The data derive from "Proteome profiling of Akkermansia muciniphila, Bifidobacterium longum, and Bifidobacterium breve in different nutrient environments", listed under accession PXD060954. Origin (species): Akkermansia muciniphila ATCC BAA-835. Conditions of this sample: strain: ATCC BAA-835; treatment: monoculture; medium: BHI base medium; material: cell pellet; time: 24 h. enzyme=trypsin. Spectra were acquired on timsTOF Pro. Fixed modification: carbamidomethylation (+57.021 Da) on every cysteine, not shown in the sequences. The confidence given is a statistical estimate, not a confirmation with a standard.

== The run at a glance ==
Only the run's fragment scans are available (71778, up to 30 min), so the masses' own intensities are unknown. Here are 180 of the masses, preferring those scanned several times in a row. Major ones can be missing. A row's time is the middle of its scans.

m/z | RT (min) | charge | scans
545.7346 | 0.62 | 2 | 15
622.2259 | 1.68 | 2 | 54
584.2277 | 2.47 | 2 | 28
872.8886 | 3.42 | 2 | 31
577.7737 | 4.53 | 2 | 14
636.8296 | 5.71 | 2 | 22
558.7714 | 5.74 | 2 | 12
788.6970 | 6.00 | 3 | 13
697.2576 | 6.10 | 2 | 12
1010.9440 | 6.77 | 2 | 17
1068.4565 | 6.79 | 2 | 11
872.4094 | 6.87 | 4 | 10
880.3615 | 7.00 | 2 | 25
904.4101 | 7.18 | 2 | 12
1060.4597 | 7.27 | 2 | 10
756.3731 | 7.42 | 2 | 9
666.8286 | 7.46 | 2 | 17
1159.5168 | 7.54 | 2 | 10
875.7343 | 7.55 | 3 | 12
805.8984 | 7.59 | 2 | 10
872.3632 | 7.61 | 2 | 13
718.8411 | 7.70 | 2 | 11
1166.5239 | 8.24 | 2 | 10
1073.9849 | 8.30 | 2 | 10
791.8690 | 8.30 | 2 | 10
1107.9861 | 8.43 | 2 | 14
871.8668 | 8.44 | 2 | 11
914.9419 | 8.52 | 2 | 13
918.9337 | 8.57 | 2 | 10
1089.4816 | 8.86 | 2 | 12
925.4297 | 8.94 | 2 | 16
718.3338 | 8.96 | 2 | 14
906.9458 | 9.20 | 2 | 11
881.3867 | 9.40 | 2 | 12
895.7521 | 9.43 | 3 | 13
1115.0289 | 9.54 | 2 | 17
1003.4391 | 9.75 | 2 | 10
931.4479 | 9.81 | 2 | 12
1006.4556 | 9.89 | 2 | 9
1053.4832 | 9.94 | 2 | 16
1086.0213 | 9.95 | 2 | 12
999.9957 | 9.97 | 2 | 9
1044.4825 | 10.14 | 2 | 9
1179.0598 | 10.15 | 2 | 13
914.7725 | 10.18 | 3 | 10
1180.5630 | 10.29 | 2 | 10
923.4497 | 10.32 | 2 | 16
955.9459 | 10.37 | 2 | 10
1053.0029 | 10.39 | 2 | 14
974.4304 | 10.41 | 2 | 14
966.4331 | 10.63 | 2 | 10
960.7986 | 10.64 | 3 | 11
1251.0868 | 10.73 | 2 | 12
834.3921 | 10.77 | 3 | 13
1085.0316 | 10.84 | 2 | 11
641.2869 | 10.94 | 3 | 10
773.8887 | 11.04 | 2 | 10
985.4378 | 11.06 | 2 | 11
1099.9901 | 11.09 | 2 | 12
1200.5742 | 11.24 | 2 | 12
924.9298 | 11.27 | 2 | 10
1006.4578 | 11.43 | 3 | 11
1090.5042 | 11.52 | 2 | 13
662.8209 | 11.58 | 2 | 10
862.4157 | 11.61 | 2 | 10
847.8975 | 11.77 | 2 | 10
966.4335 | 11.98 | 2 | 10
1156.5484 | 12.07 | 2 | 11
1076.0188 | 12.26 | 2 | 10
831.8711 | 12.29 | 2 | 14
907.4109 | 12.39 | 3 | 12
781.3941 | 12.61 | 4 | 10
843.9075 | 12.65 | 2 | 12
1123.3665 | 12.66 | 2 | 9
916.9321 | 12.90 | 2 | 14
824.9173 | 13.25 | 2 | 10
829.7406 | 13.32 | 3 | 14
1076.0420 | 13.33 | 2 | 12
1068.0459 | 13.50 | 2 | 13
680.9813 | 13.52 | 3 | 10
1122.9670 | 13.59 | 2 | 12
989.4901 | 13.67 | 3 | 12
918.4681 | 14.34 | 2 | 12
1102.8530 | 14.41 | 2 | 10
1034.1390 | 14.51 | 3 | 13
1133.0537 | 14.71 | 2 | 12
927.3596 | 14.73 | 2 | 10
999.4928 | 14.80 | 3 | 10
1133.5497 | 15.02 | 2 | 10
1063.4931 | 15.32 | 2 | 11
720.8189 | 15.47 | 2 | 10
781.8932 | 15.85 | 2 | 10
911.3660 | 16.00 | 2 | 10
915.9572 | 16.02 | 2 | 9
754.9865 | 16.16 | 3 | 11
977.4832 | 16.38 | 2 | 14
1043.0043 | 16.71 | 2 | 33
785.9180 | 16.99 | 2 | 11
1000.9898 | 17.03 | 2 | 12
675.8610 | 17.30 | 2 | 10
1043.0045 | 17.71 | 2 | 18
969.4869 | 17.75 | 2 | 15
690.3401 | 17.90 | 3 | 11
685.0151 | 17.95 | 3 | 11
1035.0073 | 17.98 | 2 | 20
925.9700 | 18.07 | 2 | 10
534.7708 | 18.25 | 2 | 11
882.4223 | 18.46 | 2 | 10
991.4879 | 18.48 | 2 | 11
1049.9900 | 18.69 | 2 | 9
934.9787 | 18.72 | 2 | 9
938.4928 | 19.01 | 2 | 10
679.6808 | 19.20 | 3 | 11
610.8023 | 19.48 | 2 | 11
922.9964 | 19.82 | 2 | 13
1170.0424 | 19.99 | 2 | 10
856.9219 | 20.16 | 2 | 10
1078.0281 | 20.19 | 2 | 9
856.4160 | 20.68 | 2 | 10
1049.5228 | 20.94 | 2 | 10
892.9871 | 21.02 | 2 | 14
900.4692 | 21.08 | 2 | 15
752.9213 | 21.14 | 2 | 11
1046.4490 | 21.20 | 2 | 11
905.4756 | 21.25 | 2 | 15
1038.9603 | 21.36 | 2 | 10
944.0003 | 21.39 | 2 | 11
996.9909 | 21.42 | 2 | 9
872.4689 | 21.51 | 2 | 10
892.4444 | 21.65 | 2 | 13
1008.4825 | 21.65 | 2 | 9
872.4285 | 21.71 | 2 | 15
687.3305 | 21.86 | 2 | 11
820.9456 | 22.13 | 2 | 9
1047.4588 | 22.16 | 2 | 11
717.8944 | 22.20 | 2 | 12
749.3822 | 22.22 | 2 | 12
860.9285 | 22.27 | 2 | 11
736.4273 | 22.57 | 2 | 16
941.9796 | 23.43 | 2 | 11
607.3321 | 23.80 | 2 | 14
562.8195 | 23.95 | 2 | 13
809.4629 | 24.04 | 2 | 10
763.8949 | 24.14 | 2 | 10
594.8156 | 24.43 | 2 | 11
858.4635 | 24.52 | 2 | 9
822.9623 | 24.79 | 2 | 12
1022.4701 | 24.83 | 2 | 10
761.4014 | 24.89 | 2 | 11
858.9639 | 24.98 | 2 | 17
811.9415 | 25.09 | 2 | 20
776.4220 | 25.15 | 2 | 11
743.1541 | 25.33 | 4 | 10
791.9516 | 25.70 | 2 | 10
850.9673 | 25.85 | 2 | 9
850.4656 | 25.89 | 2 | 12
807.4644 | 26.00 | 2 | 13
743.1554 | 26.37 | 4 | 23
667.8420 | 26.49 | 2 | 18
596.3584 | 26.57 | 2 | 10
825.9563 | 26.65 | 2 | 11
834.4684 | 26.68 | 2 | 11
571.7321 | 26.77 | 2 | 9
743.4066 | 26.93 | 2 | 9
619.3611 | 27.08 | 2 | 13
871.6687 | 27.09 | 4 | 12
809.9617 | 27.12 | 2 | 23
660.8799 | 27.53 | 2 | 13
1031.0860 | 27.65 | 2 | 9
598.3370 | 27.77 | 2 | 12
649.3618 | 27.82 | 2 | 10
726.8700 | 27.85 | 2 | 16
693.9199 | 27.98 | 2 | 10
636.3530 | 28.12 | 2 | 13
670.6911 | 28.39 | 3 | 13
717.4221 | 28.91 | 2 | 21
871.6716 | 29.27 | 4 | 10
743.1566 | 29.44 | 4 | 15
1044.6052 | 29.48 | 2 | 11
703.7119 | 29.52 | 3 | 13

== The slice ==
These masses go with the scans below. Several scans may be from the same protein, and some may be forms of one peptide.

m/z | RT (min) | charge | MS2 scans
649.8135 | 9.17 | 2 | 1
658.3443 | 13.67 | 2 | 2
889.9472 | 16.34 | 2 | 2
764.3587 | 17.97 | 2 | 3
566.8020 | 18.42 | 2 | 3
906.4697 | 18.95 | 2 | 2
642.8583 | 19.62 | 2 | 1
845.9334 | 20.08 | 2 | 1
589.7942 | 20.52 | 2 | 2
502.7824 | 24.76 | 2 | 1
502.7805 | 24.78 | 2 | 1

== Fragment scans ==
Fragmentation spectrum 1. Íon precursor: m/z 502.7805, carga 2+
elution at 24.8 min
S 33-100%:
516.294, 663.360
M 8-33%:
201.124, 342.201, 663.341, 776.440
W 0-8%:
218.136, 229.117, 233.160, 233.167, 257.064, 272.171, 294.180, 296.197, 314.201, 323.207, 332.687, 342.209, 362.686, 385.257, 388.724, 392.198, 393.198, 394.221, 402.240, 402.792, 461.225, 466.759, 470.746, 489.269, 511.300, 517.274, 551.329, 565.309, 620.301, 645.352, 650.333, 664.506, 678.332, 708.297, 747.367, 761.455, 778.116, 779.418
Best hit: DLLFMLPR
Conf.: secure, 99%
From: Probable DNA 3'-5' helicase RecG (Amuc_1212, B2URF2)
Peak annotations: 663.360 is y5, 516.294 is y4, 776.440 is y6, 201.124 is a2, 342.201 is b3, 388.724 is y6^2, 385.257 is y3, 229.117 is b2, 272.171 is y2, 489.269 is b4, 620.301 is b5, 314.201 is a3, 392.198 is LFM internal

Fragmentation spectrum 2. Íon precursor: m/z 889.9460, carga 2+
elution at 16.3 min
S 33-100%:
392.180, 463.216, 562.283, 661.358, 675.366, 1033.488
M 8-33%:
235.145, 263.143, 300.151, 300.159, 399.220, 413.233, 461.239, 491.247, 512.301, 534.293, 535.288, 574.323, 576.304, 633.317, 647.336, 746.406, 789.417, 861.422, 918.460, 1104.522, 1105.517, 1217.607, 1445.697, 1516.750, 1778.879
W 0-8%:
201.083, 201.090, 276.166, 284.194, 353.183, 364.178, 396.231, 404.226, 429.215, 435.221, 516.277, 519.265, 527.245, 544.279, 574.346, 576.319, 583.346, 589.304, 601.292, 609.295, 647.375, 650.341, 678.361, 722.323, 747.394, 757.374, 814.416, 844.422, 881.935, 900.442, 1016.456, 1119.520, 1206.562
Best hit: YVEAVLADEQSLGQTR
Conf.: secure, 99%
From: Probable DNA 3'-5' helicase RecG (Amuc_1212, B2URF2)
Peak annotations: 463.216 is b4, 562.283 is b5, 675.366 is b6, 392.180 is b3, 661.358 is y6, 1033.488 is y9, 789.417 is y7, 1217.607 is y11, 1105.517 is y10 M+1, 1104.522 is y10, 746.406 is b7, 1778.879 is precursor, 461.239 is y4, 1516.750 is y14, 534.293 is a5, 918.460 is y8, 861.422 is b8, 235.145 is a2, 399.220 is VEAV internal, 574.323 is y5, 435.221 is a4, 284.194 is AVL internal, 404.226 is y3, 900.442 is y8-18, 544.279 is b5-18, 647.375 is a6, 276.166 is y2, 1016.456 is y9-17

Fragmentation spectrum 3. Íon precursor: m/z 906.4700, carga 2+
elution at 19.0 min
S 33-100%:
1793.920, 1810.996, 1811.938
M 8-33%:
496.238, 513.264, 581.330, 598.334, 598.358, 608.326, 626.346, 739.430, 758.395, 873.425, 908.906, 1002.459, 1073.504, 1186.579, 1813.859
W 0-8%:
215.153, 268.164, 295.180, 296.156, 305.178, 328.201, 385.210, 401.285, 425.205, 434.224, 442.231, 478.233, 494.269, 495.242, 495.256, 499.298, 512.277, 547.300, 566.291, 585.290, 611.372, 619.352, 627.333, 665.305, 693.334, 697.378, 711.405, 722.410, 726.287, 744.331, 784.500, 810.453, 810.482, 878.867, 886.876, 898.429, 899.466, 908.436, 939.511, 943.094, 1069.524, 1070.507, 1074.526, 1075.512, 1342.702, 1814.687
Best hit: QLAEAILAEDPNLESAK
Conf.: secure, 99%
From: Probable DNA 3'-5' helicase RecG (Amuc_1212, B2URF2)
Peak annotations: 1811.938 is precursor, 758.395 is y7, 626.346 is b6, 739.430 is b7, 873.425 is y8, 1073.504 is y10, 1186.579 is y11, 513.264 is b5, 608.326 is b6-18, 1002.459 is y9, 496.238 is b5-17, 722.410 is b7-17, 442.231 is b4, 939.511 is b9, 810.482 is b8, 425.205 is b4-17, 495.256 is b5-18, 295.180 is b3-18, 585.290 is y11-17^2, 547.300 is y5, 296.156 is b3-17, 434.224 is y4, 305.178 is y3

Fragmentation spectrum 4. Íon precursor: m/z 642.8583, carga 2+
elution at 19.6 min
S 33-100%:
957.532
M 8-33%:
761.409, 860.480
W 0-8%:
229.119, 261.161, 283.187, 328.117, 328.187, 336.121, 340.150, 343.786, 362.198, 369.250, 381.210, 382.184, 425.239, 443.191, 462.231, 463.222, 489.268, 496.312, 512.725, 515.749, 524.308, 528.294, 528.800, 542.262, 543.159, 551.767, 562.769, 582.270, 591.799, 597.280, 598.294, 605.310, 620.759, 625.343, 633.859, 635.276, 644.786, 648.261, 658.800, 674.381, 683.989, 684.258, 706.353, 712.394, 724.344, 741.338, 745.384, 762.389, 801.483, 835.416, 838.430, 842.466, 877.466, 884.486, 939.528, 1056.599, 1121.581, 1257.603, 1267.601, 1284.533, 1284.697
Best hit: LDVPVSLVTADR
Conf.: secure, 99%
From: Probable DNA 3'-5' helicase RecG (Amuc_1212, B2URF2)
Peak annotations: 957.532 is y9, 761.409 is y7, 860.480 is y8, 528.800 is y10^2, 674.381 is y6, 462.231 is y4, 425.239 is b4, 496.312 is a5, 1056.599 is y10, 939.528 is y9-18, 633.859 is precursor-18^2, 328.187 is b3, 229.119 is b2, 842.466 is y8-18, 381.210 is y7^2, 524.308 is b5

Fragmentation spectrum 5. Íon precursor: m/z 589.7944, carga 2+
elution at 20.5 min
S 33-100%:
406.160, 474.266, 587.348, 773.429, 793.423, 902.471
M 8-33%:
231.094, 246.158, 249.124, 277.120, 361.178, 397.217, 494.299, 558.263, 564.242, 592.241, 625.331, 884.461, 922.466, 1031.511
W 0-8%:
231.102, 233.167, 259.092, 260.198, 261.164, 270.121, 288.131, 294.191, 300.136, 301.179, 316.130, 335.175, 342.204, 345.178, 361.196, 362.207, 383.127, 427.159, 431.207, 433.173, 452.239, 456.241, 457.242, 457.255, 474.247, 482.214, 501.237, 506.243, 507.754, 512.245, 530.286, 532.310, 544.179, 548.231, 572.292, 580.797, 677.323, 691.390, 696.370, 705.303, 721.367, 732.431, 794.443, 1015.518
Best hit: FEEWLLDAR
Conf.: secure, 99%
From: Probable DNA 3'-5' helicase RecG (Amuc_1212, B2URF2)
Peak annotations: 902.471 is y7, 587.348 is y5, 773.429 is y6, 474.266 is y4, 406.160 is b3, 277.120 is b2, 246.158 is y2, 249.124 is a2, 564.242 is a4, 361.178 is y3, 1031.511 is y8, 592.241 is b4, 884.461 is y7-18, 288.131 is EW-28 internal, 457.242 is y4-17, 507.754 is y8-17^2, 259.092 is EE internal, 342.204 is LLD internal, 316.130 is EW internal, 580.797 is precursor-18^2

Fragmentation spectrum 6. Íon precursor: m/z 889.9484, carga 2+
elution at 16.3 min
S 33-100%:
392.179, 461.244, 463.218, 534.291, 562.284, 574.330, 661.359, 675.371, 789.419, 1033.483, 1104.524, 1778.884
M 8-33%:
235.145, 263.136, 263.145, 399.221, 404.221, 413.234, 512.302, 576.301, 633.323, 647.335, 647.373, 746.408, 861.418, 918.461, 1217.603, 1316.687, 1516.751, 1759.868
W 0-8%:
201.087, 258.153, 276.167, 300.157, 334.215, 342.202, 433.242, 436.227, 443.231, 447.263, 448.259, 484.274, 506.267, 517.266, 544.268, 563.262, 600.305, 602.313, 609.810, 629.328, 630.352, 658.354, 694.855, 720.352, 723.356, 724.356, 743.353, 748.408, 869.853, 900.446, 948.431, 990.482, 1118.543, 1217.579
The same precursor as scan 2 and at about the same time. The peaks in common include scan 2's y5, y6, y7, y8, y9, y10, y11 and y14.
Best hit: YVEAVLADEQSLGQTR
Conf.: secure, 99%
From: Probable DNA 3'-5' helicase RecG (Amuc_1212, B2URF2)
Peak annotations: 463.218 is b4, 562.284 is b5, 392.179 is b3, 1778.884 is precursor, 1104.524 is y10, 1033.483 is y9, 675.371 is b6, 574.330 is y5, 661.359 is y6, 534.291 is a5, 461.244 is y4, 789.419 is y7, 1217.603 is y11, 647.373 is a6, 746.408 is b7, 918.461 is y8, 263.136 is b2, 399.221 is VEAV internal, 1516.751 is y14, 235.145 is a2, 861.418 is b8, 404.221 is y3, 1316.687 is y12, 276.167 is y2, 1118.543 is b10, 201.087 is EA internal, 544.268 is b5-18, 300.157 is VEA internal, 990.482 is b9, 443.231 is y4-18, 600.305 is y11-18^2, 258.153 is y2-18, 900.446 is y8-18

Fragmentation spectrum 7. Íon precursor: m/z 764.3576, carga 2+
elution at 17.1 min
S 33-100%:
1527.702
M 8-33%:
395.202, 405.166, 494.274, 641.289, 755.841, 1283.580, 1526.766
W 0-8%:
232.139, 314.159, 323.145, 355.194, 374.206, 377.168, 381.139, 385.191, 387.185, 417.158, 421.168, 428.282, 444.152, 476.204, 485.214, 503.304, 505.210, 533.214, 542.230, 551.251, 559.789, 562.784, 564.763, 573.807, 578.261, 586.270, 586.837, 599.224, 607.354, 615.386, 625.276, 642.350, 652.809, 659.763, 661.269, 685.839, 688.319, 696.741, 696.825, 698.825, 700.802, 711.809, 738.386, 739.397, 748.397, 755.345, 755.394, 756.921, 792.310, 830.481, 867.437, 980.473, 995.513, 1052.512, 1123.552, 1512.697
Best hit: MLCAGQEMIVYGR
Conf.: secure, 99%
From: Probable DNA 3'-5' helicase RecG (Amuc_1212, B2URF2)
Peak annotations: 1527.702 is precursor, 1283.580 is y11, 395.202 is y3, 494.274 is y4, 405.166 is b3, 755.841 is precursor-17^2, 1052.512 is y9, 867.437 is y7, 1123.552 is y10, 661.269 is b6, 607.354 is y5, 995.513 is y8, 533.214 is b5, 232.139 is y2, 377.168 is a3, 755.345 is precursor-18^2, 738.386 is y6, 476.204 is b4

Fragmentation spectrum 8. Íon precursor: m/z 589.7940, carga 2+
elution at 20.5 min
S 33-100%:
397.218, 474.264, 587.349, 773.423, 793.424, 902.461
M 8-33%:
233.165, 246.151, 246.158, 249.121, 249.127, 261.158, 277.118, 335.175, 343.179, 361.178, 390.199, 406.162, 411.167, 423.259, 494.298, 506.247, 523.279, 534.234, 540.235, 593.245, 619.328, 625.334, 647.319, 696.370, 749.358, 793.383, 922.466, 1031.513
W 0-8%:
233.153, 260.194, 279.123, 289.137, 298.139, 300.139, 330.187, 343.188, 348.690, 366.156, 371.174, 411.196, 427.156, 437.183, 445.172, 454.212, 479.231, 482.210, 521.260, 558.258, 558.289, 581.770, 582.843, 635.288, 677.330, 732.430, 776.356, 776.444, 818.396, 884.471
Same precursor as scan 5 and at about the same time. Shared peaks include that scan's b3, y2, y3, y4, y5, y6, y7 and y8.
Best hit: FEEWLLDAR
Conf.: secure, 99%
From: Probable DNA 3'-5' helicase RecG (Amuc_1212, B2URF2)
Peak annotations: 587.349 is y5, 902.461 is y7, 773.423 is y6, 474.264 is y4, 277.118 is b2, 406.162 is b3, 361.178 is y3, 246.158 is y2, 249.121 is a2, 1031.513 is y8, 343.179 is y3-18, 884.471 is y7-18, 445.172 is EEW internal, 427.156 is EEW-18 internal, 818.396 is b6

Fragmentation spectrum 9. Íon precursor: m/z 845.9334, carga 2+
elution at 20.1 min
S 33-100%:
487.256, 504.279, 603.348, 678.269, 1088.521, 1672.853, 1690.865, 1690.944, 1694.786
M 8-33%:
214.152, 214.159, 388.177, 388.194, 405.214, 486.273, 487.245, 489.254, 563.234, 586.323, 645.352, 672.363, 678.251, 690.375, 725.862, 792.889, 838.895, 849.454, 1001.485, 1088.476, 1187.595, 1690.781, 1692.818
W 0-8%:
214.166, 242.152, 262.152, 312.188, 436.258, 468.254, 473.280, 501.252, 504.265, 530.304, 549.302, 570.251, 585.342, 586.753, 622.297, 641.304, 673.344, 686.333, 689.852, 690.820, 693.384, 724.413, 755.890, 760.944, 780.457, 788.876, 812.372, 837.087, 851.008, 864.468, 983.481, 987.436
Best hit: QIYVVSPLIDGEDSR
Conf.: secure, 99%
From: Probable DNA 3'-5' helicase RecG (Amuc_1212, B2URF2)
Peak annotations: 1690.865 is precursor, 603.348 is b5, 1088.521 is y10, 487.256 is b4-17, 504.279 is b4, 678.269 is y6, 690.375 is b6, 1001.485 is y9, 405.214 is b3, 672.363 is b6-18, 586.323 is b5-17, 563.234 is y5, 388.194 is b3-17, 214.152 is a2, 1187.595 is y11, 486.273 is b4-18, 983.481 is y9-18, 501.252 is y9^2, 673.344 is b6-17, 585.342 is b5-18, 242.152 is b2, 262.152 is y2

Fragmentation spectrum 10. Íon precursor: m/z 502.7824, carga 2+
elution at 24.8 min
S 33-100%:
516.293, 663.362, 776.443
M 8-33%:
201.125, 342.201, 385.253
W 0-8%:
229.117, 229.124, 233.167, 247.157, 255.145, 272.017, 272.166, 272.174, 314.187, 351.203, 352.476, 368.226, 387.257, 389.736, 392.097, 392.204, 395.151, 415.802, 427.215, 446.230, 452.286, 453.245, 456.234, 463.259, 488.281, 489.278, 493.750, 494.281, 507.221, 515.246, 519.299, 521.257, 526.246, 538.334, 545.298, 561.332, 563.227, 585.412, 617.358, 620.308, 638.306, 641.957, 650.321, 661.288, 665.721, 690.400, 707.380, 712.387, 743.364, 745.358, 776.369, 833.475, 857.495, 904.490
Same precursor as scan 1 and at about the same time. The peaks in common include scan 1's b2, b3, b5, y2, y3, y4, y5 and y6.
Best hit: DLLFMLPR
Conf.: secure, 99%
From: Probable DNA 3'-5' helicase RecG (Amuc_1212, B2URF2)
Peak annotations: 663.362 is y5, 516.293 is y4, 776.443 is y6, 342.201 is b3, 201.125 is a2, 385.253 is y3, 620.308 is b5, 255.145 is y2-17, 272.174 is y2, 229.117 is b2, 368.226 is y3-17

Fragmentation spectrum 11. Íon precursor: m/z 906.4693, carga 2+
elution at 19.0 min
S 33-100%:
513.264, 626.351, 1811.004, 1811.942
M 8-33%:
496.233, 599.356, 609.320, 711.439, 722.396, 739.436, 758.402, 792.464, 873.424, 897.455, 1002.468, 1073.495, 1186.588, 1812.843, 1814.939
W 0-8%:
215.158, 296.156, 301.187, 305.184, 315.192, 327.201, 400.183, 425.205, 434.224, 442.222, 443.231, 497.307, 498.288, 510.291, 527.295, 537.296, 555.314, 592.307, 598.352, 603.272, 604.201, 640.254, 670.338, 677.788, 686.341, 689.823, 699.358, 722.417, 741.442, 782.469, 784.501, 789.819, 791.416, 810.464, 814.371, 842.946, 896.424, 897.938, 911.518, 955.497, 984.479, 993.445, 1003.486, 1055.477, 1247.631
Same precursor as scan 3 and at about the same time. The peaks in common include that scan's b8, y3, y4, y7, y8, y9, y10 and y11.
Best hit: QLAEAILAEDPNLESAK
Conf.: secure, 99%
From: Probable DNA 3'-5' helicase RecG (Amuc_1212, B2URF2)
Peak annotations: 513.264 is b5, 626.351 is b6, 496.233 is b5-17, 1073.495 is y10, 609.320 is b6-17, 1002.468 is y9, 758.402 is y7, 873.424 is y8, 897.455 is precursor-18^2, 739.436 is b7, 1186.588 is y11, 711.439 is a7, 792.464 is b8-18, 425.205 is b4-17, 810.464 is b8, 434.224 is y4, 305.184 is y3, 1247.631 is b12-18, 442.222 is b4, 984.479 is y9-18, 598.352 is a6, 296.156 is b3-17, 722.417 is b7-17, 782.469 is a8

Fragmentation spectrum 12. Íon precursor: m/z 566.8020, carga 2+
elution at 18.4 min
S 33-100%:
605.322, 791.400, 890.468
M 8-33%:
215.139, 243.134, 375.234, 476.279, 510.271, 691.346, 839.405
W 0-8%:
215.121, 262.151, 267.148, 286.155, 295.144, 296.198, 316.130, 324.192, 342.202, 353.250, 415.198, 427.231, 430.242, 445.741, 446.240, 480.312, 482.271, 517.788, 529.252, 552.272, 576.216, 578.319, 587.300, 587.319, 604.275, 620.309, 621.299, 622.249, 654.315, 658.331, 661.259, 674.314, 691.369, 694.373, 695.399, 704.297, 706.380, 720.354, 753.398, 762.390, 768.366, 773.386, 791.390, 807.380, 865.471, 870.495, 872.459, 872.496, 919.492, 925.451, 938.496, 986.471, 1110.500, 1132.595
Best hit: EIVWETLSR
Conf.: secure, 99%
From: Probable DNA 3'-5' helicase RecG (Amuc_1212, B2URF2)
Peak annotations: 791.400 is y6, 605.322 is y5, 890.468 is y7, 476.279 is y4, 510.271 is b4-18, 243.134 is b2, 215.139 is a2, 375.234 is y3, 342.202 is b3, 262.151 is y2, 1132.595 is precursor, 316.130 is WE internal, 773.386 is y6-18, 415.198 is VWE internal, 872.459 is y7-18, 587.319 is y5-18, 324.192 is b3-18, 445.741 is y7^2, 286.155 is VW internal
Likely interfering peptide: FFAFCNTVK/2 at m/z 567.27, with 295.144 is b2, 621.299 is y5, 768.366 is y6, 839.405 is y7, 986.471 is y8

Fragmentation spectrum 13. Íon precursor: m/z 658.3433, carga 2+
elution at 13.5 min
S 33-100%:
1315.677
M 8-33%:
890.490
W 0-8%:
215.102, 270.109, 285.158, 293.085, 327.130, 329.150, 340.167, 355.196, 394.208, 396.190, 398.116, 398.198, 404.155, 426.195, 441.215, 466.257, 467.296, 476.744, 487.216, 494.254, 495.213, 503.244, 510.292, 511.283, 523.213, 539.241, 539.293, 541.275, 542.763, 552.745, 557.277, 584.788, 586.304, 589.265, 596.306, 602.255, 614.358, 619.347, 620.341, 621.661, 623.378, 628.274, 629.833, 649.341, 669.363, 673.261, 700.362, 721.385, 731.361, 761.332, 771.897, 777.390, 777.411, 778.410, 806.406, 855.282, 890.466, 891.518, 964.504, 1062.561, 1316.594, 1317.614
Best hit: GPGDVLGTSQSGLK
Conf.: probable, 90%
From: Probable DNA 3'-5' helicase RecG (Amuc_1212, B2URF2)
Peak annotations: 1315.677 is precursor, 890.490 is y9, 426.195 is b5, 649.341 is precursor-18^2, 777.411 is y8, 327.130 is b4, 539.293 is b6, 629.833 is y13^2, 596.306 is b7, 619.347 is y6

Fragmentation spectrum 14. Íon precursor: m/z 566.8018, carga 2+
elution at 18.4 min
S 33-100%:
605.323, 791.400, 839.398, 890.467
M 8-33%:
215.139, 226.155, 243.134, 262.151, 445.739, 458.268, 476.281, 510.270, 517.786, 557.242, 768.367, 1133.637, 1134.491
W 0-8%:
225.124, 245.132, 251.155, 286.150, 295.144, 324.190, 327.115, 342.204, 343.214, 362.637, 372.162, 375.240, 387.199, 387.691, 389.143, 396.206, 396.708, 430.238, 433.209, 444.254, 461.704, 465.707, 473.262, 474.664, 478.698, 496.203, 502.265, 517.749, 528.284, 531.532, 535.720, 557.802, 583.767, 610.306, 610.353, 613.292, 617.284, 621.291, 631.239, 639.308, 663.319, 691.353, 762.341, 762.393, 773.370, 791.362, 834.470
Same precursor as scan 12 and at about the same time. The peaks in common include that scan's b3, y2, y3, y4, y5, y6, y7 and y7^2.
Best hit: EIVWETLSR
Conf.: secure, 99%
From: Probable DNA 3'-5' helicase RecG (Amuc_1212, B2URF2)
Peak annotations: 791.400 is y6, 605.323 is y5, 890.467 is y7, 476.281 is y4, 243.134 is b2, 458.268 is y4-18, 215.139 is a2, 262.151 is y2, 445.739 is y7^2, 510.270 is b4-18, 342.204 is b3, 387.199 is y6-18^2, 387.691 is y6-17^2, 557.802 is precursor-18^2, 396.206 is y6^2, 528.284 is b4, 375.240 is y3, 639.308 is b5-18, 225.124 is b2-18, 324.190 is b3-18

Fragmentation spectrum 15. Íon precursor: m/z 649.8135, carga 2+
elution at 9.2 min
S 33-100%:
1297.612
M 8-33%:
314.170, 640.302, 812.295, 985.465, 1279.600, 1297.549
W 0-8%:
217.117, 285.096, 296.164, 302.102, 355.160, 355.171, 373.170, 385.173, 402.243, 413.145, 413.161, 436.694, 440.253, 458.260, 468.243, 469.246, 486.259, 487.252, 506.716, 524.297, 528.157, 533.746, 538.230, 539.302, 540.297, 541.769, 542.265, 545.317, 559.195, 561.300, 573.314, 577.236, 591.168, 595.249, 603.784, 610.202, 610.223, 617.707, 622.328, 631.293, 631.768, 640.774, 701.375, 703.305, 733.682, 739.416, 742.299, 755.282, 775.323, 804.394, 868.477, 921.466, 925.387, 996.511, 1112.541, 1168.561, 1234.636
Best hit: EGDEQSIHLNR as its M+1 isotope
Conf.: uncertain, 60%
Alternatives: anything else [uncertain, 40%]
From: Probable DNA 3'-5' helicase RecG (Amuc_1212, B2URF2), if the peptide is right
Peak annotations: 1297.612 is precursor, 640.302 is precursor-18^2, 539.302 is y4, 739.416 is y6, 1168.561 is y10, 996.511 is y8, 402.243 is y3, 559.195 is b5

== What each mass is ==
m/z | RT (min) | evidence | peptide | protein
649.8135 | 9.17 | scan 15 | EGDEQSIHLNR as its M+1 isotope (uncertain) | Probable DNA 3'-5' helicase RecG (B2URF2), if the peptide is right
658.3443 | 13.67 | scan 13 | GPGDVLGTSQSGLK | Probable DNA 3'-5' helicase RecG (B2URF2)
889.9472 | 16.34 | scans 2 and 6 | YVEAVLADEQSLGQTR | Probable DNA 3'-5' helicase RecG (B2URF2)
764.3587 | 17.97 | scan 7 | MLCAGQEMIVYGR | Probable DNA 3'-5' helicase RecG (B2URF2)
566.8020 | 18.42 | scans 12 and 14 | EIVWETLSR | Probable DNA 3'-5' helicase RecG (B2URF2)
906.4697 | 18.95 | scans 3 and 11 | QLAEAILAEDPNLESAK | Probable DNA 3'-5' helicase RecG (B2URF2)
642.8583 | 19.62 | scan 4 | LDVPVSLVTADR | Probable DNA 3'-5' helicase RecG (B2URF2)
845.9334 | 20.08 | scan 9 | QIYVVSPLIDGEDSR | Probable DNA 3'-5' helicase RecG (B2URF2)
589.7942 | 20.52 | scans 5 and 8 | FEEWLLDAR | Probable DNA 3'-5' helicase RecG (B2URF2)
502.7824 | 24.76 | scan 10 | DLLFMLPR | Probable DNA 3'-5' helicase RecG (B2URF2)
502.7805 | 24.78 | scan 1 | DLLFMLPR | Probable DNA 3'-5' helicase RecG (B2URF2)

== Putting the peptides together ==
- Scans 1, 2, 3, 4, 5, 6, 7, 8, 9, 10, 11, 12, 13 and 14: 9 peptides of Probable DNA 3'-5' helicase RecG (Amuc_1212, B2URF2). These scans cover residues 46-53, 98-113, 127-139, 187-195, 356-367, 487-501, 633-646, 650-658 and 665-681 of its 699 residues. Scan 15 may belong here too.